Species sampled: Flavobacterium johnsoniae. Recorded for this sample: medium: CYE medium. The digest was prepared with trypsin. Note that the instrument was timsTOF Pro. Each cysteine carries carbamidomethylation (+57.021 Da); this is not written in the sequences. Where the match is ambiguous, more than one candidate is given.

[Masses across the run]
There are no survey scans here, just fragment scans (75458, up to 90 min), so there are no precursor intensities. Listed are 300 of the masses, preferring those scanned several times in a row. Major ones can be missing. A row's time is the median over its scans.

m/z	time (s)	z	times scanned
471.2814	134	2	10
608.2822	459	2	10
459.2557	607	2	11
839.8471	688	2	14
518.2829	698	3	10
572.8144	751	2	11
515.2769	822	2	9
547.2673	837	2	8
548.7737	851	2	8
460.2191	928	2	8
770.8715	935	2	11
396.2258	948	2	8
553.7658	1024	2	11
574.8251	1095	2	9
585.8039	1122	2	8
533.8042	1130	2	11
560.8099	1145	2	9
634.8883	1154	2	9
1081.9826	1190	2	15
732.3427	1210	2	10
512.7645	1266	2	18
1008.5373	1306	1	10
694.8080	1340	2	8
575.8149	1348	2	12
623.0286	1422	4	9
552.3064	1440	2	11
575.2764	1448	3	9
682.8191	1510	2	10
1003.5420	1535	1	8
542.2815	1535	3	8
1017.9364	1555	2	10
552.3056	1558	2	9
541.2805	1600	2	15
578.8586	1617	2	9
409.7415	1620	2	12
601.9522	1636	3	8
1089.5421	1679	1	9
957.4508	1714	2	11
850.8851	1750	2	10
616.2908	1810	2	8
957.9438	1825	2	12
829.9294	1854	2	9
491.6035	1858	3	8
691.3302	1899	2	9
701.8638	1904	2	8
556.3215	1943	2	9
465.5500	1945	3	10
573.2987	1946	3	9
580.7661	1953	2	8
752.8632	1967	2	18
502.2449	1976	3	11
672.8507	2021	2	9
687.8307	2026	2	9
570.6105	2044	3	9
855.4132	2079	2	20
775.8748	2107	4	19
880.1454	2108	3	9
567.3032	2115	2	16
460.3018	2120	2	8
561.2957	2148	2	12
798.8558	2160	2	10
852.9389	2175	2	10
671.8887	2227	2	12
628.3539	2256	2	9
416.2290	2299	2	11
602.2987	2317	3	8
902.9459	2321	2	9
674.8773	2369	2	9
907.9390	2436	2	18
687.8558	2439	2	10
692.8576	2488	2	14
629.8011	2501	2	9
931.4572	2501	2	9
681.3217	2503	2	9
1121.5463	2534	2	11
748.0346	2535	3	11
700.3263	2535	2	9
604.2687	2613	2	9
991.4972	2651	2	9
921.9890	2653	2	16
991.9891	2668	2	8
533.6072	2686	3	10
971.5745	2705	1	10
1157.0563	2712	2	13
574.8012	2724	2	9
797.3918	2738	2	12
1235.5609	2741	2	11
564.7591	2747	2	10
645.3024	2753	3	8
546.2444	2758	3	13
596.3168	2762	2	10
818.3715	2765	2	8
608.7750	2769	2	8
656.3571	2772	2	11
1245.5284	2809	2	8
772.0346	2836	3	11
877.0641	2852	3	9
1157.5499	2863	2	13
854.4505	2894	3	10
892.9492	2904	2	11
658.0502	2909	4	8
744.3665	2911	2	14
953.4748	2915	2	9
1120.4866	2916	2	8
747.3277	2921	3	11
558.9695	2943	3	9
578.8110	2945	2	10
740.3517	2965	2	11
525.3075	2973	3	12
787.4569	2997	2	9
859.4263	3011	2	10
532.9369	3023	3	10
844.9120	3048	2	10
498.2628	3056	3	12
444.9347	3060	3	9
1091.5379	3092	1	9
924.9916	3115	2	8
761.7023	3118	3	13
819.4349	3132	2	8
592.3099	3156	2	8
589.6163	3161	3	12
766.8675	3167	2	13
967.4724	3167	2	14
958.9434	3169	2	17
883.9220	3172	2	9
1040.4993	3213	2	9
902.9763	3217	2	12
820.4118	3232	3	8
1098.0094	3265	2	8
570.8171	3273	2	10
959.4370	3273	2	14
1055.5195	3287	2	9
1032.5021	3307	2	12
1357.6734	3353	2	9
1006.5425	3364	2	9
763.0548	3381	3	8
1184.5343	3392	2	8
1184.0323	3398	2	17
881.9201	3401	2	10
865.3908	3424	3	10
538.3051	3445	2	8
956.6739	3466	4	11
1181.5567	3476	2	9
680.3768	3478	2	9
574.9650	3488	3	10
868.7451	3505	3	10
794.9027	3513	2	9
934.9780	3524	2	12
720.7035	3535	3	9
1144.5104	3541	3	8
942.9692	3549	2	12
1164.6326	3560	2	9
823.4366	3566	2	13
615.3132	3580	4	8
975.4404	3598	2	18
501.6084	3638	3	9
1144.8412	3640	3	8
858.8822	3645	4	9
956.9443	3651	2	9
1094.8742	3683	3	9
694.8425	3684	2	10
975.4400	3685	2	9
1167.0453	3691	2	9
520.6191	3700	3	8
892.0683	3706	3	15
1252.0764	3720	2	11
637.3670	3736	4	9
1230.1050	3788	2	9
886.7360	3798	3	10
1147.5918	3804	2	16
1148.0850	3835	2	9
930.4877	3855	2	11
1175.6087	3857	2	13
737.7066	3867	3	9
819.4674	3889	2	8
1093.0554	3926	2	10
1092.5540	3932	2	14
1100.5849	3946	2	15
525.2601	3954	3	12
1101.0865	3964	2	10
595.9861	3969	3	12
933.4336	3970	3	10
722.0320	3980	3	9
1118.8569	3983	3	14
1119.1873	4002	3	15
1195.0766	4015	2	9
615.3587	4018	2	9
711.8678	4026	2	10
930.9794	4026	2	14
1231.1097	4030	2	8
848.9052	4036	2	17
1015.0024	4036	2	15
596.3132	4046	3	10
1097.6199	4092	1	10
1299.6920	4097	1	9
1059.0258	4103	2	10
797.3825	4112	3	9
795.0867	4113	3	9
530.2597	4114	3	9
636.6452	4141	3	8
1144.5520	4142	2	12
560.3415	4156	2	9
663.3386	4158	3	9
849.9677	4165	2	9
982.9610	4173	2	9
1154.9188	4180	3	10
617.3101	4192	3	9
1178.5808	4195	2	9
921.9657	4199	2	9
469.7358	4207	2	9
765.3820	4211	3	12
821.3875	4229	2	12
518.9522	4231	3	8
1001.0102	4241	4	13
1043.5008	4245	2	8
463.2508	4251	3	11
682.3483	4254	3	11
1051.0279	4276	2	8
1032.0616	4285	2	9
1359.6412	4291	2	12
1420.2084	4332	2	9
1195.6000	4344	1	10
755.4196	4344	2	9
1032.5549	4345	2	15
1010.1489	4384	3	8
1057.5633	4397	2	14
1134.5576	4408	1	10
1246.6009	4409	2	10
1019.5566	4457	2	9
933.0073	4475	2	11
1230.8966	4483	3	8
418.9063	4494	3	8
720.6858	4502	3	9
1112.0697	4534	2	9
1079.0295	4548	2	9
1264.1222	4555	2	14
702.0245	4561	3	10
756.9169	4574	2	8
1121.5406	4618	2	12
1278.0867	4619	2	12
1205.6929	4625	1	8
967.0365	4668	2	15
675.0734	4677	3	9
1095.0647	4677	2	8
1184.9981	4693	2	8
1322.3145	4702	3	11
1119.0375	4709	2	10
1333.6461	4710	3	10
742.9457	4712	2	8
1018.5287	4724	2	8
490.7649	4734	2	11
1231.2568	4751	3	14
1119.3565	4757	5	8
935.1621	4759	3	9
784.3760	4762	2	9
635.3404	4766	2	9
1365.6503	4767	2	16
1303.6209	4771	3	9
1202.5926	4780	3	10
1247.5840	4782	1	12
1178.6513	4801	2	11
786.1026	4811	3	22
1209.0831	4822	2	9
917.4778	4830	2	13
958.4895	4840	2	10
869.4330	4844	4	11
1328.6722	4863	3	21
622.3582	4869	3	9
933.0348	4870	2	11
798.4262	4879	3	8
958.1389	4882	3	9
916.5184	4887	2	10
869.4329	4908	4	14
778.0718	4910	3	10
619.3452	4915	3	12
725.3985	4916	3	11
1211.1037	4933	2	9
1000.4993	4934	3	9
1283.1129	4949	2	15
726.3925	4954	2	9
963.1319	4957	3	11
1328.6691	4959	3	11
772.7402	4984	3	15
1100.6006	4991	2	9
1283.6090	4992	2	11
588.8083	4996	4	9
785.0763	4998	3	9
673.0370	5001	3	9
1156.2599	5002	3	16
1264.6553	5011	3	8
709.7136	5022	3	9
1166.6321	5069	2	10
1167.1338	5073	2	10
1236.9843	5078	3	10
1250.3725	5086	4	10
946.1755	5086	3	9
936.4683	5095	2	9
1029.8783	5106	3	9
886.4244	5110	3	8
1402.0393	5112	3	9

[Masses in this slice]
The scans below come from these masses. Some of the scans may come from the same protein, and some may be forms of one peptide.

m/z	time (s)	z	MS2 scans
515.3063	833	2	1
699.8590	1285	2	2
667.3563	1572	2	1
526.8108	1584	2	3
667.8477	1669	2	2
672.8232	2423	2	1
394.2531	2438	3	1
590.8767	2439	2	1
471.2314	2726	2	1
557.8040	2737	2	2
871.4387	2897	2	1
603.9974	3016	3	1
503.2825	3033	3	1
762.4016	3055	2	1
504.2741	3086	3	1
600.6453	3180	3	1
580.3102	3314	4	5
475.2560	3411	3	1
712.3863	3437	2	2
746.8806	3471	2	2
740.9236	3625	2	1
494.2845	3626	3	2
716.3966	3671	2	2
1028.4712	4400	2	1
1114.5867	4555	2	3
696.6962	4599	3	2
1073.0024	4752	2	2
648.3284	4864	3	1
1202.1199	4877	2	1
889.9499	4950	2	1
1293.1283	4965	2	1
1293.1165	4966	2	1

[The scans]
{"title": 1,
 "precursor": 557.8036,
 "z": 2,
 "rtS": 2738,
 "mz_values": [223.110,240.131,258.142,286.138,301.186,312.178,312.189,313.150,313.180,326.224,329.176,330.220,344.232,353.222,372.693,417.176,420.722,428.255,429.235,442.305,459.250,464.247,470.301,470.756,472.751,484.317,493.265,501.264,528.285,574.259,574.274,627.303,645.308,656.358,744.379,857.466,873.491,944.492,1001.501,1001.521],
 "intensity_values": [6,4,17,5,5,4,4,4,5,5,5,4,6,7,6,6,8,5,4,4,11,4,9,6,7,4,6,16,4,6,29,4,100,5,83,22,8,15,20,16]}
Fragment ions:
* 312.178 = y2+ +HR
* 459.250 = y3+ +F
* 574.274 = y4+ +D
* 645.308 = y5+ +A
* 744.379 = y6+ +V
* 372.693 = y6++
* 857.466 = y7+ +L
* 429.235 = y7++
* 944.492 = y8+ +S
* 472.751 = y8++
* 1001.521 = y9+ +G
* 501.264 = y9++
* 258.142 = b3+ +IGS
* 470.301 = b5+ +LV
* 656.358 = b7+ +AD
* 470.756 = b9++ +FH
* 627.303 = y5-H2O+
* 420.722 = y7-NH3++
* 240.131 = b3-H2O+
* 353.222 = b4-H2O+
* 442.305 = a5+
* 286.138 = internal VAD
Proposed sequence: IGSLVADFHR
Match confidence: 99%
Source protein: Fructose-1,6-bisphosphatase class 1 (fbp, A5FMJ5)

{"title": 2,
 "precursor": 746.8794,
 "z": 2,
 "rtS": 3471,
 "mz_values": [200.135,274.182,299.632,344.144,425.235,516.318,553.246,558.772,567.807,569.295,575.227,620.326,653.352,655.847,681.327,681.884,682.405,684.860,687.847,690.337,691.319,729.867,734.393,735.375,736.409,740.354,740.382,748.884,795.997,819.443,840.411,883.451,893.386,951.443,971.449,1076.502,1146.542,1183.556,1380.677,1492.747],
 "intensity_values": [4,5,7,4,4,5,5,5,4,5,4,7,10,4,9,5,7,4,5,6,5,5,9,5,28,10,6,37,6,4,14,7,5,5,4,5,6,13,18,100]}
Fragment ions:
* 840.411 = y7+
* 1183.556 = y10+ +DVE
* 690.337 = y12++ +PV
* 425.235 = b4+
* 653.352 = b6+ +VE
* 951.443 = y8-H2O+
* 681.327 = y12-H2O++
* 1492.747 = p+
Proposed sequence: IPVDVEYLNTDSK
Match confidence: 90%
Source protein: Starch-binding associating with outer membrane (SAMN05444388_10451, A0A1M5M536)

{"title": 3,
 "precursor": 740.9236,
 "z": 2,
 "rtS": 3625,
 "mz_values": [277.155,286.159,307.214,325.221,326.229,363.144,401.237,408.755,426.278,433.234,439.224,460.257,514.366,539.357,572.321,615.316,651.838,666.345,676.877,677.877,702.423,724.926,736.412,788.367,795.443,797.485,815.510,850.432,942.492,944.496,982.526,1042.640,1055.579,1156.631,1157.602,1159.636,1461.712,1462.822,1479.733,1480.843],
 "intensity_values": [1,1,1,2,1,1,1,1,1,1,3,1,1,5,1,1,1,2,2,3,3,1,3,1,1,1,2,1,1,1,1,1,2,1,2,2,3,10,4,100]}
Fragment ions:
* 439.224 = y3+ +YEK
* 666.345 = y5+ +NI
* 942.492 = y7+ +YL
* 1055.579 = y8+ +L
* 1156.631 = y9+ +T
* 676.877 = y11++ +PV
* 325.221 = b3+ +KPV
* 426.278 = b4+ +T
* 539.357 = b5+ +L
* 702.423 = b6+ +Y
* 815.510 = b7+ +L
* 1042.640 = b9+ +NI
* 307.214 = b3-H2O+
* 797.485 = b7-H2O+
* 1480.843 = p+
Proposed sequence: KPVTLYLNIYEK
Match confidence: 99%
Source protein: Hypothetical lipoprotein (Fjoh_3511, A5FE51)

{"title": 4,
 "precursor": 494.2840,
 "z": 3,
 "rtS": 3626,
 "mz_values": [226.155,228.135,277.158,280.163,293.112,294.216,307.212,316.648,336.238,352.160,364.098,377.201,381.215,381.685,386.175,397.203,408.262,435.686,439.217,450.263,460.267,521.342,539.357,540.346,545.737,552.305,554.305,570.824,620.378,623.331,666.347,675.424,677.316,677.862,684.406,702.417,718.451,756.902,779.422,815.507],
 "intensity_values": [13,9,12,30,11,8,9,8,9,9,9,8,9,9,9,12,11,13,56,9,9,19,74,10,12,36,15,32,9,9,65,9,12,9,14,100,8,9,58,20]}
The same neutral mass as scan 3, in a different charge state and at about the same time. Shared peaks include that scan's b5+, b6+, b7+, y3+ and y5+.
Fragment ions:
* 439.217 = y3+ +YEK
* 552.305 = y4+ +I
* 666.347 = y5+ +N
* 779.422 = y6+ +L
* 226.155 = b2+ +KP
* 539.357 = b5+ +VTL
* 702.417 = b6+ +Y
* 815.507 = b7+ +L
* 408.262 = b7++
* 381.215 = y6-H2O++
* 307.212 = b3-H2O+
* 521.342 = b5-H2O+
* 684.406 = b6-H2O+
* 228.135 = internal LN
* 293.112 = internal YE
Proposed sequence: KPVTLYLNIYEK
Match confidence: 99%
Source protein: Hypothetical lipoprotein (Fjoh_3511, A5FE51)

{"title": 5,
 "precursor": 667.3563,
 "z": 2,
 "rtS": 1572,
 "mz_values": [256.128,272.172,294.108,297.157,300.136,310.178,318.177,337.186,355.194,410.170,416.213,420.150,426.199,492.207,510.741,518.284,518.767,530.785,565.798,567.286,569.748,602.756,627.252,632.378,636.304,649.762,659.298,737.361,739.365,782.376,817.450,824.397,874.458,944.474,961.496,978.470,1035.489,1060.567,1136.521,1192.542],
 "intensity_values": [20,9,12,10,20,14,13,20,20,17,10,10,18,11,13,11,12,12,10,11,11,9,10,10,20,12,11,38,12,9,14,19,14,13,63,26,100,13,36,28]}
Fragment ions:
* 318.177 = y3+ +NGK
* 518.284 = y5+ +TV
* 817.450 = y8+ +GEI
* 874.458 = y9+ +G
* 961.496 = y10+ +S
* 1060.567 = y11+ +V
* 530.785 = y11++
* 944.474 = y10-NH3+
* 565.798 = y12-NH3++
* 256.128 = b3-H2O+
* 355.194 = b4-H2O+
Proposed sequence: VSSVSGGEITVNGK
Match confidence: 90%
Source protein: Putative auto-transporter adhesin, head GIN domain (SAMN05444388_101928, A0A1M5HMU5)

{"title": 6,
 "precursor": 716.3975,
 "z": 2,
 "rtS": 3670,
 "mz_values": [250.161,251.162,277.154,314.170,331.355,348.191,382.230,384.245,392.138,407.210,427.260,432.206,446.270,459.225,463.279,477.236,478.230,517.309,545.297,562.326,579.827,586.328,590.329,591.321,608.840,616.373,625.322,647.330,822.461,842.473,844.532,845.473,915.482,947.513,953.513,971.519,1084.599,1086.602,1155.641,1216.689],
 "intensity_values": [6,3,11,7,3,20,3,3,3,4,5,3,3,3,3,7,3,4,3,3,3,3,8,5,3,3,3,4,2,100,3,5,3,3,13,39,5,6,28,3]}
Fragment ions:
* 446.270 = y4+
* 517.309 = y5+ +A
* 616.373 = y6+ +V
* 842.473 = y8+ +PE
* 971.519 = y9+ +E
* 1084.599 = y10+ +I
* 1155.641 = y11+ +A
* 277.154 = b2+ +IY
* 348.191 = b3+ +A
* 915.482 = b8+
* 953.513 = y9-H2O+
* 314.170 = internal AIE
* 477.236 = internal YAIE
Proposed sequence: IYAIEPEVAVATR
Match confidence: 99%
Source protein: Membrane fusion protein, multidrug efflux system (SAMN05444388_11043, A0A1M6TX64)

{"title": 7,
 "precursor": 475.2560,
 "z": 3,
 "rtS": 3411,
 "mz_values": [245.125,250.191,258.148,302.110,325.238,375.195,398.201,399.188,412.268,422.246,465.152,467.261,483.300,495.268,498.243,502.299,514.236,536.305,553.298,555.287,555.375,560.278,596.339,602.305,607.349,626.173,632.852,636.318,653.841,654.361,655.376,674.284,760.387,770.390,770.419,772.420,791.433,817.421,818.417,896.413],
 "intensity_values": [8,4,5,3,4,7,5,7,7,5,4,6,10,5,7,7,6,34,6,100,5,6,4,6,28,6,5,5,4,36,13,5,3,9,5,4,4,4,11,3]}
Fragment ions:
* 536.305 = y4+
* 607.349 = y5+ +A
* 770.419 = y6+ +Y
* 555.287 = b5+
* 654.361 = b6+ +V
* 817.421 = b7+ +Y
* 258.148 = y2-H2O+
* 422.246 = b4-H2O+
* 325.238 = a3+
* 399.188 = internal PVSD
Proposed sequence: RPVSDVYAFIEK
Match confidence: 90%
Source protein: Starch-binding associating with outer membrane (SAMN05444388_10451, A0A1M5M536)

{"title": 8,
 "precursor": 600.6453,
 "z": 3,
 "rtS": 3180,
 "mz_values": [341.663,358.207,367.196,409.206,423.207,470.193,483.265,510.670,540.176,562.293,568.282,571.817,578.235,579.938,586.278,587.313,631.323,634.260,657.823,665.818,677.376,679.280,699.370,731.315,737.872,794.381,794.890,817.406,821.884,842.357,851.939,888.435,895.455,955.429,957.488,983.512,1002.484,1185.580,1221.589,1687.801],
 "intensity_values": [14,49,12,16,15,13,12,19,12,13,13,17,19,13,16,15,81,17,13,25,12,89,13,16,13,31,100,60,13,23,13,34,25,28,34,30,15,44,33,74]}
Fragment ions:
* 358.207 = y4+
* 631.323 = y6+ +CL
* 817.406 = y7+ +W
* 409.206 = y7++
* 888.435 = y8+ +A
* 1002.484 = y9+ +N
* 794.381 = y14++
* 699.370 = b6+
* 983.512 = b9+ +VNA
* 895.455 = b8-NH3+
Proposed sequence: LVDNKEVNAWCLPGGK
Match confidence: 90%
Source protein: Hypothetical lipoprotein, peptidase family M48, Ste24p (Fjoh_2747, A5FGA1)
Apparently also in the isolation window: FEGHYPILYTGECGR/3 at m/z 600.28, with y5+ 578.235, b5+ 634.260, y6+ 679.280, b6+ 731.315, y8+ 955.429, b8+ 957.488, b10+ 1221.589

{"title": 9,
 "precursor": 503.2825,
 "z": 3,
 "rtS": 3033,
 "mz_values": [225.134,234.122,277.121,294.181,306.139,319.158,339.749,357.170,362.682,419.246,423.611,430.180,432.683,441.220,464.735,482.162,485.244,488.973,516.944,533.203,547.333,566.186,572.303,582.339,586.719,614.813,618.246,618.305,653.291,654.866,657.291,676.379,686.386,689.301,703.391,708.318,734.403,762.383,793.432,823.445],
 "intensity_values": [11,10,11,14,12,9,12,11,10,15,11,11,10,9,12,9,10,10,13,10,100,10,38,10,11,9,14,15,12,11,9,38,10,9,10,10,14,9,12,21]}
Fragment ions:
* 547.333 = y4+
* 676.379 = y5+ +E
* 823.445 = y6+ +F
* 572.303 = b5+
Proposed sequence: SIKNEIFEPFRK
Match confidence: 85%
Runners-up: another sequence or form, probability 15%
Source protein: DUF748 domain-containing protein (SAMN05444388_11123, A0A1M5T805)

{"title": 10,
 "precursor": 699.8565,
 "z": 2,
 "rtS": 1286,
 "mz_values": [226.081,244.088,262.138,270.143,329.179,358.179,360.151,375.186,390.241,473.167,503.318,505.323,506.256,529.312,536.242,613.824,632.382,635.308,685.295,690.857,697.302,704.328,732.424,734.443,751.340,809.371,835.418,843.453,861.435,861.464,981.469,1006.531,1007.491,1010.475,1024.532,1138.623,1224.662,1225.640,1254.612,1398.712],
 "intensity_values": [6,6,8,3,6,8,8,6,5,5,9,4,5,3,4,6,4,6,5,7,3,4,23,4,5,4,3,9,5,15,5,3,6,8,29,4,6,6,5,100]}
Fragment ions:
* 262.138 = y2+ +DK
* 390.241 = y3+ +K
* 503.318 = y4+ +I
* 732.424 = y6+ +TQ
* 861.464 = y7+ +E
* 1024.532 = y8+ +Y
* 1224.662 = y10+ +SL
* 375.186 = b4+
* 843.453 = y7-H2O+
* 1006.531 = y8-H2O+
* 1007.491 = y8-NH3+
* 690.857 = p-H2O++
* 1398.712 = p+
Proposed sequence: SSSLYETQIKDK
Match confidence: 99%
Source protein: Microbial-type PARG catalytic domain-containing protein (Fjoh_0754, A5FLY2)

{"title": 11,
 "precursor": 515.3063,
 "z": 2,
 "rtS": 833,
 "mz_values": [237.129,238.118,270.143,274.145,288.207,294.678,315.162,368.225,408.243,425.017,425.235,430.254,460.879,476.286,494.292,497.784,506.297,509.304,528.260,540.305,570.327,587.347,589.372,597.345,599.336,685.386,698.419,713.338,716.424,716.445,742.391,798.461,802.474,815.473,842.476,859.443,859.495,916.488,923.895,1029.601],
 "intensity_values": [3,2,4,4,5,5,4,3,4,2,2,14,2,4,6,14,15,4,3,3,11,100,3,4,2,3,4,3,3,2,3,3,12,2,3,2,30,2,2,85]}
Fragment ions:
* 288.207 = y2+ +LR
* 587.347 = y5+ +PTT
* 802.474 = y7+ +SK
* 859.495 = y8+ +G
* 430.254 = y8++
* 315.162 = b4+
* 540.305 = b6+ +KP
* 742.391 = b8+ +TT
* 570.327 = y5-NH3+
* 698.419 = y6-NH3+
* 842.476 = y8-NH3+
* 506.297 = p-H2O++
* 1029.601 = p+
Proposed sequence: GLGSKPTTLR
Match confidence: 99%
Source protein: RagB/SusD domain protein (Fjoh_2893, A5FFU9)

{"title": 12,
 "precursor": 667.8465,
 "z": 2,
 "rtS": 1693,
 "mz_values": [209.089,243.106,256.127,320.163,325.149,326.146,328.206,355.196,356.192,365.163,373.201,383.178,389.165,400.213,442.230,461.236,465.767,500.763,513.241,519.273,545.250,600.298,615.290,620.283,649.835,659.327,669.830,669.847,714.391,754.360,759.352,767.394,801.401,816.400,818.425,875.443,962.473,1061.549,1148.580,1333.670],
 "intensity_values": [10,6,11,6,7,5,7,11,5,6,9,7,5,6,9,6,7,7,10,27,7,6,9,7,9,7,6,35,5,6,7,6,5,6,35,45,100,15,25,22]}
Relative to scan 5, the neutral mass is about 0.98 Da heavier. Moved by the same mass: that scan's y5+ to 519.273, y8+ to 818.425, y9+ to 875.443, y10+ to 962.473, y11+ to 1061.549.
Fragment ions:
* 519.273 = y5+
* 818.425 = y8+ +GEI
* 875.443 = y9+ +G
* 962.473 = y10+ +S
* 1061.549 = y11+ +V
* 1148.580 = y12+ +S
* 373.201 = b4+
* 816.400 = b9+
* 801.401 = y8-NH3+
* 256.127 = b3-H2O+
* 355.196 = b4-H2O+
* 442.230 = b5-H2O+
* 659.327 = p-NH3++
Proposed sequence: VSSVSGGEITVN(deam)GK
Match confidence: 80%
Runners-up: another sequence or form, probability 20%
Source protein: Putative auto-transporter adhesin, head GIN domain (SAMN05444388_101928, A0A1M5HMU5), if the peptide is right

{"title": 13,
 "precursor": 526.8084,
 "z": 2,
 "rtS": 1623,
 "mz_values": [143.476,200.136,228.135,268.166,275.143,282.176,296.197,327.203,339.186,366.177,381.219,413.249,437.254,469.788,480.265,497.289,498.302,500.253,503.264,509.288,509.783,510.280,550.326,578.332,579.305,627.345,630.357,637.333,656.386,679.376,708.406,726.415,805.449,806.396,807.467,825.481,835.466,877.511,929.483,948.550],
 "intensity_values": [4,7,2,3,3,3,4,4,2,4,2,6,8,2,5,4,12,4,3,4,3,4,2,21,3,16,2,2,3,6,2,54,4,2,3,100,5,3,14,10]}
Fragment ions:
* 498.302 = y4+
* 627.345 = y5+ +E
* 726.415 = y6+ +V
* 825.481 = y7+ +V
* 413.249 = y7++
* 469.788 = y8++ +L
* 228.135 = b2+ +NL
* 327.203 = b3+ +V
* 805.449 = b7+
* 708.406 = y6-H2O+
* 807.467 = y7-H2O+
* 200.136 = a2+
* 366.177 = internal VEH
Proposed sequence: NLVVEHITK
Match confidence: 99%
Source protein: RagB/SusD domain protein (Fjoh_2893, A5FFU9)

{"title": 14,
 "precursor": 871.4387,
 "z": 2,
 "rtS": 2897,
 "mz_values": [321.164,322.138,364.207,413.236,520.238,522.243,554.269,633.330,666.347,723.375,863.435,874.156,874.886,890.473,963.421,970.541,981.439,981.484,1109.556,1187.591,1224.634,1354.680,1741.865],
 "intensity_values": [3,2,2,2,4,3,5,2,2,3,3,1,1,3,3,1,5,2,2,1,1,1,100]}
Fragment ions:
* 666.347 = y5+
* 723.375 = y6+ +G
* 981.439 = y8+ +EE
* 1109.556 = y9+ +K
* 520.238 = b5+
* 633.330 = b6+ +L
* 890.473 = b8+ +KE
Proposed sequence: GYVEALKEEGIYNEK
Match confidence: 90%
Source protein: Transcriptional regulator, LacI family (Fjoh_2710, A5FGE3)

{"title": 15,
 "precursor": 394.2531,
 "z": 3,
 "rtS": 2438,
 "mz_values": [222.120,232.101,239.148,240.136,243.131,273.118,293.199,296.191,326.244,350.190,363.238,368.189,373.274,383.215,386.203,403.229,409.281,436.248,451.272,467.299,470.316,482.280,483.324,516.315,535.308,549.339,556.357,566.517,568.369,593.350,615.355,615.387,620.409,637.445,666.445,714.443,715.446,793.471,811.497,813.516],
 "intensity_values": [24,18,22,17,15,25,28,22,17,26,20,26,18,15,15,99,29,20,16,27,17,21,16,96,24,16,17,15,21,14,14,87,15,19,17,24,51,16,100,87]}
Fragment ions:
* 403.229 = y3+ +IDR
* 516.315 = y4+ +L
* 615.387 = y5+ +V
* 714.443 = y6+ +V
* 811.497 = y7+ +P
* 467.299 = b4+
* 273.118 = y2-NH3+
* 386.203 = y3-NH3+
* 549.339 = b5-NH3+
* 326.244 = internal VLI
* 409.281 = internal PVVL
Proposed sequence: LQKPVVLIDR
Match confidence: 99%
Source protein: Transcriptional regulator, LacI family (Fjoh_2710, A5FGE3)

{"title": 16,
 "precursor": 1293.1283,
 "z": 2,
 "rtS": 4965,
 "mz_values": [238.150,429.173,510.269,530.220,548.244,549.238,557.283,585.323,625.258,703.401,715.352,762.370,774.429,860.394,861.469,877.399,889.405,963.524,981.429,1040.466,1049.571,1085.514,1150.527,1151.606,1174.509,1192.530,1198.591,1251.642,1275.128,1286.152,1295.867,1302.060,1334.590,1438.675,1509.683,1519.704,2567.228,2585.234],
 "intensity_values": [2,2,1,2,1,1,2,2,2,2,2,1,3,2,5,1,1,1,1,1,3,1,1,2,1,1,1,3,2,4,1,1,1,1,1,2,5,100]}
Fragment ions:
* 703.401 = y6+
* 774.429 = y7+ +A
* 861.469 = y8+ +S
* 1251.642 = y12+
* 548.244 = b5+
* 762.370 = b7+ +IT
* 877.399 = b8+ +D
* 1040.466 = b9+ +Y
* 1334.590 = b11+ +FF
* 2585.234 = p+
Proposed sequence: MLTDSITDYFFTTSTSASENLLK
Match confidence: 90%
Source protein: UDP-N-acetylglucosamine 2-epimerase (Fjoh_1039, A5FL47)

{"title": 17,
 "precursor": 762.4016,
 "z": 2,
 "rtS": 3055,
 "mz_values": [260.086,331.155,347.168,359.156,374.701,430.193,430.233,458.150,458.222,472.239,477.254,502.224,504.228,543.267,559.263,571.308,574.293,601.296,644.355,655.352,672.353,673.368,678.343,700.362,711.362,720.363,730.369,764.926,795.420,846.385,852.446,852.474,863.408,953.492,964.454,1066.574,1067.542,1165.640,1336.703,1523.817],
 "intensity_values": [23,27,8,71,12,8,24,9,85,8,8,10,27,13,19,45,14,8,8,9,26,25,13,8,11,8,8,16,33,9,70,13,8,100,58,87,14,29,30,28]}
Fragment ions:
* 795.420 = y7+
* 852.446 = y8+ +G
* 953.492 = y9+ +T
* 477.254 = y9++
* 1066.574 = y10+ +I
* 1165.640 = y11+ +V
* 260.086 = b3+ +SGD
* 359.156 = b4+ +V
* 458.222 = b5+ +V
* 571.308 = b6+ +I
* 672.353 = b7+ +T
* 711.362 = b8-H2O+
* 644.355 = a7+
Proposed sequence: SGDVVITGPYTTVSK
Match confidence: 90%
Source protein: HlyD family secretion protein (SAMN05444388_101241, A0A1M6RF54)

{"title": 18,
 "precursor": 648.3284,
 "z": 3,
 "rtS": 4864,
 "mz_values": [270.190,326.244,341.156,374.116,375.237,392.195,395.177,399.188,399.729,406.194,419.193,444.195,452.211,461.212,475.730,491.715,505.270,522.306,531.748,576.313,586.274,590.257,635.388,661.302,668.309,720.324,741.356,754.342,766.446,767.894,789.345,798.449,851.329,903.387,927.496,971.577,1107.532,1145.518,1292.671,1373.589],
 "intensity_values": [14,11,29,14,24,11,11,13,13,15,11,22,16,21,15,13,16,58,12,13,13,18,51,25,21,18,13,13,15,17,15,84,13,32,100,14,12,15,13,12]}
Fragment ions:
* 375.237 = y3+ +SLR
* 522.306 = y4+ +F
* 635.388 = y5+ +L
* 798.449 = y6+ +Y
* 399.729 = y6++
* 927.496 = y7+ +E
* 461.212 = b4+
* 590.257 = b5+ +E
* 661.302 = b6+ +A
* 903.387 = b9+ +NAG
* 1145.518 = b11+ +LE
* 270.190 = y2-H2O+
* 505.270 = y4-NH3+
* 576.313 = y10-NH3++
* 444.195 = b4-NH3+
* 406.194 = internal LEY
* 419.193 = internal FAEA
Proposed sequence: NQFAEANAGLEYLFSLR
Match confidence: 99%
Source protein: RagB/SusD domain protein (Fjoh_2893, A5FFU9)

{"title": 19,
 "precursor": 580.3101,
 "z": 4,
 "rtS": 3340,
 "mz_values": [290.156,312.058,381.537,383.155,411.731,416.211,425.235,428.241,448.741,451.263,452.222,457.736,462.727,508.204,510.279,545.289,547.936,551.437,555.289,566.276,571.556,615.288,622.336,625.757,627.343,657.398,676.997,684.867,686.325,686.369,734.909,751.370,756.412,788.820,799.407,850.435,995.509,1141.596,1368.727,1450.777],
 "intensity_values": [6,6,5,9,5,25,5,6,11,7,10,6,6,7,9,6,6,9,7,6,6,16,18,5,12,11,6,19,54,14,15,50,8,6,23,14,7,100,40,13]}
Fragment ions: no ion series assigned
Proposed sequence: none found
Some peaks fit a peptide that may have been co-isolated: HITVNGEVVNIPSYHLKPGDK/4 at m/z 580.06, with y4+ 416.211, b4+ 451.263, y6+ 657.398, b7+ 751.370, y10+ 1141.596, y12+ 1368.727

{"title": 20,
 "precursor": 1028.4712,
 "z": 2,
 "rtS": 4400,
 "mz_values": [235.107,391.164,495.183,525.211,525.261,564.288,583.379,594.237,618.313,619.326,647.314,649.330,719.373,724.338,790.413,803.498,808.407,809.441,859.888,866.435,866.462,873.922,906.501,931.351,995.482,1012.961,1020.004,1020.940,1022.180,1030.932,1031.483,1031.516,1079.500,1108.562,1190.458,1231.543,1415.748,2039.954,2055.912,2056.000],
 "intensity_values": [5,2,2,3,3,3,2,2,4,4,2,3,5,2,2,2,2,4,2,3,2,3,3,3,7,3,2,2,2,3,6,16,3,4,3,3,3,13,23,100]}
Fragment ions:
* 618.313 = y5+
* 719.373 = y6+ +T
* 866.435 = y7+ +F
* 995.482 = y8+ +E
* 1108.562 = y9+ +L
* 235.107 = b2+ +AY
* 391.164 = b4-H2O+
* 931.351 = b8-NH3+
Proposed sequence: AYSSDFYNLEFTDTNLR
Match confidence: 90%
Source protein: Starch-binding associating with outer membrane (SAMN05444388_10451, A0A1M5M536)

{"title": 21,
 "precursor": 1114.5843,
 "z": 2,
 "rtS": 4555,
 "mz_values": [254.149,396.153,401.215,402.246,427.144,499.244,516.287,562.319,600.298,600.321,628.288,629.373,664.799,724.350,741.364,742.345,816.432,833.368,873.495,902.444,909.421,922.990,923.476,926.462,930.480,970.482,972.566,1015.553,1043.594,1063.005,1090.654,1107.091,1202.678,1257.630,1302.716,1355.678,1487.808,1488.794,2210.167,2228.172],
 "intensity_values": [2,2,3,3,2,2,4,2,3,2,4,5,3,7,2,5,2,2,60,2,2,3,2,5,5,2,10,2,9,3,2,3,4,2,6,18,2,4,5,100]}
Fragment ions:
* 402.246 = y3+ +QVR
* 516.287 = y4+ +N
* 629.373 = y5+ +L
* 873.495 = y7+ +PF
* 972.566 = y8+ +V
* 1043.594 = y9+ +A
* 1302.716 = y12+ +TSA
* 1487.808 = y14+ +GQ
* 499.244 = b5+
* 628.288 = b6+ +E
* 741.364 = b7+ +L
* 926.462 = b9+ +GQ
* 1355.678 = b14+
* 724.350 = b7-NH3+
* 909.421 = b9-NH3+
* 600.298 = a6+
* 2228.172 = p+
Proposed sequence: AEALNELGQTSAAVPFLNQVR
Match confidence: 99%
Source protein: Starch-binding associating with outer membrane (SAMN05444388_10451, A0A1M5M536)

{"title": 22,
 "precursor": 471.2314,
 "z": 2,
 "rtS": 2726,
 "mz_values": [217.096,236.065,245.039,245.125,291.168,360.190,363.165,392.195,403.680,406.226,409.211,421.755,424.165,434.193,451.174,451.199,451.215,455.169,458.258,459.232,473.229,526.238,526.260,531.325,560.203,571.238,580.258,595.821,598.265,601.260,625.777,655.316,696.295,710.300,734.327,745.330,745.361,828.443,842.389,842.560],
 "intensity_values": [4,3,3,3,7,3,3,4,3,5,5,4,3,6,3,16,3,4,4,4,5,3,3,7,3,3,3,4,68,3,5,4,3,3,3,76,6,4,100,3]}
Fragment ions:
* 291.168 = y3+ +GSK
* 451.199 = y4+ +C
* 598.265 = y5+ +F
* 745.330 = y6+ +F
* 842.389 = y7+ +P
* 217.096 = y4-H2O++
* 580.258 = y5-H2O+
* 392.195 = internal PFF
Proposed sequence: VPFFCGSK
Match confidence: 99%
Source protein: Fructose-1,6-bisphosphatase class 1 (fbp, A5FMJ5)

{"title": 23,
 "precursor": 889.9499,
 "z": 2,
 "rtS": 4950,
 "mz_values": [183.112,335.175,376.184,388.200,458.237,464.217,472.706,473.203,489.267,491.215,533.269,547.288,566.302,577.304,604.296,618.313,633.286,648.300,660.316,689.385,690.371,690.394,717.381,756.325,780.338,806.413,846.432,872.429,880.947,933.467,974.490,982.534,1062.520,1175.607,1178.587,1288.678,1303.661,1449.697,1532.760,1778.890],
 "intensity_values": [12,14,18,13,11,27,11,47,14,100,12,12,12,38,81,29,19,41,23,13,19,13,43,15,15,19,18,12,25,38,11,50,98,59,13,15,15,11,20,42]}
Fragment ions:
* 335.175 = y3+ +GMK
* 464.217 = y4+ +E
* 577.304 = y5+ +I
* 690.394 = y6+ +I
* 933.467 = y8+ +QD
* 1062.520 = y9+ +E
* 1175.607 = y10+ +I
* 1288.678 = y11+ +L
* 376.184 = b3+ +EVF
* 491.215 = b4+ +D
* 604.296 = b5+ +L
* 717.381 = b6+ +I
* 846.432 = b7+ +E
* 974.490 = b8+ +Q
* 458.237 = y8-H2O++
* 1532.760 = y13-H2O+
* 473.203 = b4-H2O+
* 689.385 = a6+
* 880.947 = p-H2O++
* 1778.890 = p+
Proposed sequence: EVFDLIEQDIIEGMK
Match confidence: 99%
Source protein: RagB/SusD domain protein (Fjoh_2893, A5FFU9)

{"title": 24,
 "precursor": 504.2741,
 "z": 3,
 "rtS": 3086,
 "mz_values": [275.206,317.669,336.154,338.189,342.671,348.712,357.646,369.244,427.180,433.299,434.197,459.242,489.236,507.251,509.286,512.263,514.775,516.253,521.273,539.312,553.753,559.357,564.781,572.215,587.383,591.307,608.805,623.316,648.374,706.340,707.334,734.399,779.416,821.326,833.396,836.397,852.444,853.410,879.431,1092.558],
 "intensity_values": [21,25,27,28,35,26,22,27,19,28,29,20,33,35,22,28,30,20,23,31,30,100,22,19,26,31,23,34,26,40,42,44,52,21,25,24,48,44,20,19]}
Fragment ions:
* 275.206 = y2+ +KK
* 591.307 = y5+ +NSD
* 706.340 = y6+ +D
* 853.410 = y7+ +F
* 512.263 = y9++ +AV
* 559.357 = b5+
Proposed sequence: KIVFAVFDNSDKK
Match confidence: 90%
Source protein: Microbial-type PARG catalytic domain-containing protein (Fjoh_0754, A5FLY2)

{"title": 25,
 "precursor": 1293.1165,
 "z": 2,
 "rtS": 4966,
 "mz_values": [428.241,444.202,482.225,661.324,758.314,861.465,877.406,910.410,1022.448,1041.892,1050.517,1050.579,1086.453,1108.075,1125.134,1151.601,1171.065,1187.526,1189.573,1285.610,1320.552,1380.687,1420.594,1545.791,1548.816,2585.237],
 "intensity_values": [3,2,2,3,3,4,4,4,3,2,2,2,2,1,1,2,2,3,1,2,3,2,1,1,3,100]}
Fragment ions:
* 861.465 = y8+
* 1545.791 = y14+
* 1171.065 = y21++
* 661.324 = b6+
* 877.406 = b8+ +TD
* 1187.526 = b10+ +YF
* 1380.687 = y13-H2O+
* 1022.448 = b9-H2O+
* 2585.237 = p+
Proposed sequence: MLTDSITDYFFTTSTSASENLLK
Match confidence: 90%
Source protein: UDP-N-acetylglucosamine 2-epimerase (Fjoh_1039, A5FL47)

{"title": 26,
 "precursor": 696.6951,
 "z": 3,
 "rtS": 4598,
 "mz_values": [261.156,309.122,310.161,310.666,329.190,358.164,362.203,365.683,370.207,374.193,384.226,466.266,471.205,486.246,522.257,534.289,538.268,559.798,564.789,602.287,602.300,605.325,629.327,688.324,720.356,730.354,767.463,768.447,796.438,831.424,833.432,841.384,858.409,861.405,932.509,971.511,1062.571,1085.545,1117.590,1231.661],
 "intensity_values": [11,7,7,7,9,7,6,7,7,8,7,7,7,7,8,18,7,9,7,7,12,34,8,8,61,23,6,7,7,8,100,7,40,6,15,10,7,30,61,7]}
Fragment ions:
* 261.156 = y2+ +NK
* 362.203 = y3+ +T
* 534.289 = y5+ +AT
* 605.325 = y6+ +A
* 720.356 = y7+ +D
* 833.432 = y8+ +L
* 932.509 = y9+ +V
* 1117.590 = y12+ +GGA
* 602.300 = b6+
* 730.354 = b7+ +Q
* 858.409 = b8+ +Q
* 971.511 = b9+ +I
* 1085.545 = b11+ +GG
* 471.205 = b5-H2O+
* 841.384 = b8-NH3+
* 370.207 = internal QLQ
* 384.226 = internal AAQL
Proposed sequence: MSAAQLQQIGGAVLDAATTNK
Match confidence: 99%
Source protein: Hypothetical lipoprotein, peptidase family M48, Ste24p (Fjoh_2747, A5FGA1)

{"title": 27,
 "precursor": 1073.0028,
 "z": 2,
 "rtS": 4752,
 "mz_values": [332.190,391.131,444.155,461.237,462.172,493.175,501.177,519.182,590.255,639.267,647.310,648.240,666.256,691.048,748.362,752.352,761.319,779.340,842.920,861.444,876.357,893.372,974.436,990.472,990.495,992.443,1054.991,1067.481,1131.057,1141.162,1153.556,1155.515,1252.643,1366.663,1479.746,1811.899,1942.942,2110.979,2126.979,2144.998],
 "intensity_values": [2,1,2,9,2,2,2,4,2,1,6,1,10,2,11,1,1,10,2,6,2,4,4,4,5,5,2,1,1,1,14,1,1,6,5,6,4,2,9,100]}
Fragment ions:
* 332.190 = y3+ +GQK
* 461.237 = y4+ +E
* 647.310 = y5+ +W
* 748.362 = y6+ +T
* 861.444 = y7+ +L
* 990.495 = y8+ +E
* 1153.556 = y9+ +Y
* 1252.643 = y10+ +V
* 1366.663 = y11+ +N
* 1479.746 = y12+ +L
* 1811.899 = y16+
* 1942.942 = y17+ +M
* 391.131 = b4+
* 462.172 = b5+ +A
* 519.182 = b6+ +G
* 666.256 = b7+ +F
* 779.340 = b8+ +L
* 893.372 = b9+ +N
* 992.443 = b10+ +V
* 1155.515 = b11+ +Y
* 444.155 = b5-H2O+
* 501.177 = b6-H2O+
* 648.240 = b7-H2O+
* 761.319 = b8-H2O+
* 876.357 = b9-NH3+
* 974.436 = b10-H2O+
* 2144.998 = p+
Proposed sequence: SDMGAGFLNVYELTWEGQK
Match confidence: 99%
Source protein: Hypothetical lipoprotein (Fjoh_3511, A5FE51)

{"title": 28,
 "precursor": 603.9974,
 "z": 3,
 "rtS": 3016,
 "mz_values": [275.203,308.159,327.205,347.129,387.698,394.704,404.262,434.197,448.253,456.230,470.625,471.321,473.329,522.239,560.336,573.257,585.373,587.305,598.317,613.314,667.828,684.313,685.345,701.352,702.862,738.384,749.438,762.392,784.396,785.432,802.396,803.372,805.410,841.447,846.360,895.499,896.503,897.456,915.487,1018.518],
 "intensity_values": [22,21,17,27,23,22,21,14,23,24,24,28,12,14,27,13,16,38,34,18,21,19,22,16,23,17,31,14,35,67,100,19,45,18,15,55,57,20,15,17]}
Fragment ions:
* 275.203 = y2+ +KK
* 471.321 = y4+ +PV
* 585.373 = y5+ +N
* 895.499 = y7+ +FY
* 448.253 = y7++
* 841.447 = y14++
* 587.305 = b5+
* 701.352 = b6+ +N
* 802.396 = b7+ +T
* 915.487 = b8+ +I
* 613.314 = b10++ +FY
* 684.313 = b6-NH3+
* 784.396 = b7-H2O+
* 897.456 = b8-H2O+
* 598.317 = p-NH3+++
* 522.239 = internal FYNP
* 896.503 = y7+ iso1
Proposed sequence: KETLDNTIFYNPVKK
Match confidence: 99%
Source protein: Membrane protein required for colicin V production (SAMN05444388_10938, A0A1M5RY37)

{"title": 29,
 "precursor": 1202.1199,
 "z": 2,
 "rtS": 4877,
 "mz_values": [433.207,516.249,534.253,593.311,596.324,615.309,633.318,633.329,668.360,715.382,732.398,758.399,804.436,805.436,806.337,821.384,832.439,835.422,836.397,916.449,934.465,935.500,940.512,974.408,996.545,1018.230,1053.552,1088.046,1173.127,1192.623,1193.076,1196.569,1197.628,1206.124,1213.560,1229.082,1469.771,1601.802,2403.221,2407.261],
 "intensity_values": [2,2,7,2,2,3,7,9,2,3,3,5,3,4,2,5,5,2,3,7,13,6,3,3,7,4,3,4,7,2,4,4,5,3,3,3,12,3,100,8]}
Fragment ions:
* 668.360 = y6+
* 996.545 = y10+
* 1469.771 = y14+
* 935.500 = y18++
* 534.253 = b5+
* 633.329 = b6+ +V
* 732.398 = b7+ +V
* 934.465 = b9+ +AM
* 516.249 = b5-H2O+
* 615.309 = b6-H2O+
* 916.449 = b9-H2O+
* 433.207 = internal GFID
Proposed sequence: TGFIDVVAMPQTFGVATIYSASK
Match confidence: 90%
Source protein: Demethylmenaquinone methyltransferase (menG, A0A1M5GM39)

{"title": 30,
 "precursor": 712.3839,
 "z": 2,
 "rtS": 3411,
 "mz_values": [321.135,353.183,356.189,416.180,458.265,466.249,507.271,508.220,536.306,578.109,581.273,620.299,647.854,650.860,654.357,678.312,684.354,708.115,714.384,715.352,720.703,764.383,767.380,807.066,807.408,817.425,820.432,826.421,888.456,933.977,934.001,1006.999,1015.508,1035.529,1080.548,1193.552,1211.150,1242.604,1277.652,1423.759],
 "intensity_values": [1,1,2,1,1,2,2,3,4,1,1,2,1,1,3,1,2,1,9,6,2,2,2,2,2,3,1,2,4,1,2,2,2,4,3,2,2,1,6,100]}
Same neutral mass as scan 7, at another charge and at about the same time. The peaks in common include that scan's b6+, b7+ and y4+.
Fragment ions:
* 536.306 = y4+
* 654.357 = b6+
* 817.425 = b7+ +Y
* 888.456 = b8+ +A
* 1035.529 = b9+ +F
* 1277.652 = b11+ +IE
* 1423.759 = p+
Proposed sequence: RPVSDVYAFIEK
Match confidence: 90%
Source protein: Starch-binding associating with outer membrane (SAMN05444388_10451, A0A1M5M536)

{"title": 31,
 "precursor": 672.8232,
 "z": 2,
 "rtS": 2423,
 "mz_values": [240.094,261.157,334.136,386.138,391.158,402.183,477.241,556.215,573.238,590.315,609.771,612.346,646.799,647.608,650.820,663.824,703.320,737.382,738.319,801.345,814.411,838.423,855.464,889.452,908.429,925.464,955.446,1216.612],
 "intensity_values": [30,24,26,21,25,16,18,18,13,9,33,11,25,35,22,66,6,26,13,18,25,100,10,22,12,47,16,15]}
Fragment ions:
* 261.157 = y2+ +NK
* 590.315 = y5+ +LSE
* 737.382 = y6+ +F
* 838.423 = y7+ +T
* 925.464 = y8+ +S
* 955.446 = b8+
* 908.429 = y8-NH3+
* 240.094 = b2-NH3+
* 402.183 = b3-H2O+
* 738.319 = b6-NH3+
* 663.824 = p-H2O++
Proposed sequence: QQYSTFLSENK
Match confidence: 99%
Source protein: Hypothetical lipoprotein, peptidase family M48, Ste24p (Fjoh_2747, A5FGA1)

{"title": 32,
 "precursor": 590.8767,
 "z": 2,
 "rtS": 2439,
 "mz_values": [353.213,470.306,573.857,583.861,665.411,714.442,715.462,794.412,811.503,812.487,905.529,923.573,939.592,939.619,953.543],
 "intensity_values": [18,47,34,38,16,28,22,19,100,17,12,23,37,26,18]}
Fragment ions:
* 714.442 = y6+
* 811.503 = y7+ +P
* 939.592 = y8+ +K
* 470.306 = y8++
* 353.213 = b3-NH3+
Proposed sequence: LQKPVVLIDR
Match confidence: 90%
Source protein: Transcriptional regulator, LacI family (Fjoh_2710, A5FGE3)

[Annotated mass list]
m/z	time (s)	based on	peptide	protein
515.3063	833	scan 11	GLGSKPTTLR	RagB/SusD domain protein (A5FFU9)
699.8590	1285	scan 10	SSSLYETQIKDK	Microbial-type PARG catalytic domain-containing protein (A5FLY2)
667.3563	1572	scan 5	VSSVSGGEITVNGK	Putative auto-transporter adhesin, head GIN domain (A0A1M5HMU5)
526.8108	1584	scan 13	NLVVEHITK	RagB/SusD domain protein (A5FFU9)
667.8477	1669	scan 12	VSSVSGGEITVN(deam)GK (uncertain)	Putative auto-transporter adhesin, head GIN domain (A0A1M5HMU5), if the peptide is right
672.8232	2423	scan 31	QQYSTFLSENK	Hypothetical lipoprotein, peptidase family M48, Ste24p (A5FGA1)
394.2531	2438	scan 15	LQKPVVLIDR	Transcriptional regulator, LacI family (A5FGE3)
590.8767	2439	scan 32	LQKPVVLIDR	Transcriptional regulator, LacI family (A5FGE3)
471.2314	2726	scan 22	VPFFCGSK	fbp
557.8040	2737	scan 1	IGSLVADFHR	fbp
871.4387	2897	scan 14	GYVEALKEEGIYNEK	Transcriptional regulator, LacI family (A5FGE3)
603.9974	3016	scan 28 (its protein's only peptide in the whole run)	KETLDNTIFYNPVKK	Membrane protein required for colicin V production (A0A1M5RY37) (rests on one peptide)
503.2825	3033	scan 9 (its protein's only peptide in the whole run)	SIKNEIFEPFRK	DUF748 domain-containing protein (A0A1M5T805) (rests on one peptide)
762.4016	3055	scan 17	SGDVVITGPYTTVSK	HlyD family secretion protein (A0A1M6RF54)
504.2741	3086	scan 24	KIVFAVFDNSDKK	Microbial-type PARG catalytic domain-containing protein (A5FLY2)
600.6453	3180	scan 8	LVDNKEVNAWCLPGGK	Hypothetical lipoprotein, peptidase family M48, Ste24p (A5FGA1)
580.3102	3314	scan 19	not assigned	-
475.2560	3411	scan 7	RPVSDVYAFIEK	Starch-binding associating with outer membrane (A0A1M5M536)
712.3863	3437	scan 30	RPVSDVYAFIEK	Starch-binding associating with outer membrane (A0A1M5M536)
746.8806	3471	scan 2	IPVDVEYLNTDSK	Starch-binding associating with outer membrane (A0A1M5M536)
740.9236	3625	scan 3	KPVTLYLNIYEK	Hypothetical lipoprotein (A5FE51)
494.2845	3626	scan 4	KPVTLYLNIYEK	Hypothetical lipoprotein (A5FE51)
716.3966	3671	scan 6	IYAIEPEVAVATR	Membrane fusion protein, multidrug efflux system (A0A1M6TX64)
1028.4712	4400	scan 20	AYSSDFYNLEFTDTNLR	Starch-binding associating with outer membrane (A0A1M5M536)
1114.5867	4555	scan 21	AEALNELGQTSAAVPFLNQVR	Starch-binding associating with outer membrane (A0A1M5M536)
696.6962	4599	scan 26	MSAAQLQQIGGAVLDAATTNK	Hypothetical lipoprotein, peptidase family M48, Ste24p (A5FGA1)
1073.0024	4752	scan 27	SDMGAGFLNVYELTWEGQK	Hypothetical lipoprotein (A5FE51)
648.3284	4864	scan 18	NQFAEANAGLEYLFSLR	RagB/SusD domain protein (A5FFU9)
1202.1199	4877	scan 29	TGFIDVVAMPQTFGVATIYSASK	menG
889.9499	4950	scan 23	EVFDLIEQDIIEGMK	RagB/SusD domain protein (A5FFU9)
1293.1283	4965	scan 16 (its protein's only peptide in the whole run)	MLTDSITDYFFTTSTSASENLLK	UDP-N-acetylglucosamine 2-epimerase (A5FL47) (rests on one peptide)
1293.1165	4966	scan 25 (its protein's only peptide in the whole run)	MLTDSITDYFFTTSTSASENLLK	UDP-N-acetylglucosamine 2-epimerase (A5FL47) (rests on one peptide)

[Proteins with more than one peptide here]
- Scans 1 and 22: 2 peptides of Fructose-1,6-bisphosphatase class 1 (fbp, A5FMJ5). These scans cover residues 245-254 and 314-321 of its 334 residues.
- Scans 2, 7, 20, 21 and 30: 4 peptides of Starch-binding associating with outer membrane (SAMN05444388_10451, A0A1M5M536). These scans cover residues 31-43, 184-195, 355-371 and 383-403 of its 487 residues.
- Scans 3, 4 and 27: 2 peptides of Hypothetical lipoprotein (Fjoh_3511, A5FE51). These scans cover residues 106-136 of its 150 residues.
- Scans 8, 26 and 31: 3 peptides of Hypothetical lipoprotein, peptidase family M48, Ste24p (Fjoh_2747, A5FGA1). These scans cover residues 42-52, 96-111 and 148-168 of its 269 residues.
- Scans 10 and 24: 2 peptides of Microbial-type PARG catalytic domain-containing protein (Fjoh_0754, A5FLY2). These scans cover residues 114-125 and 249-261 of its 272 residues.
- Scans 11, 13, 18 and 23: 4 peptides of RagB/SusD domain protein (Fjoh_2893, A5FFU9). These scans cover residues 180-194, 235-244, 366-382 and 448-456 of its 492 residues.
- Scans 14, 15 and 32: 2 peptides of Transcriptional regulator, LacI family (Fjoh_2710, A5FGE3). These scans cover residues 142-151 and 202-216 of its 336 residues.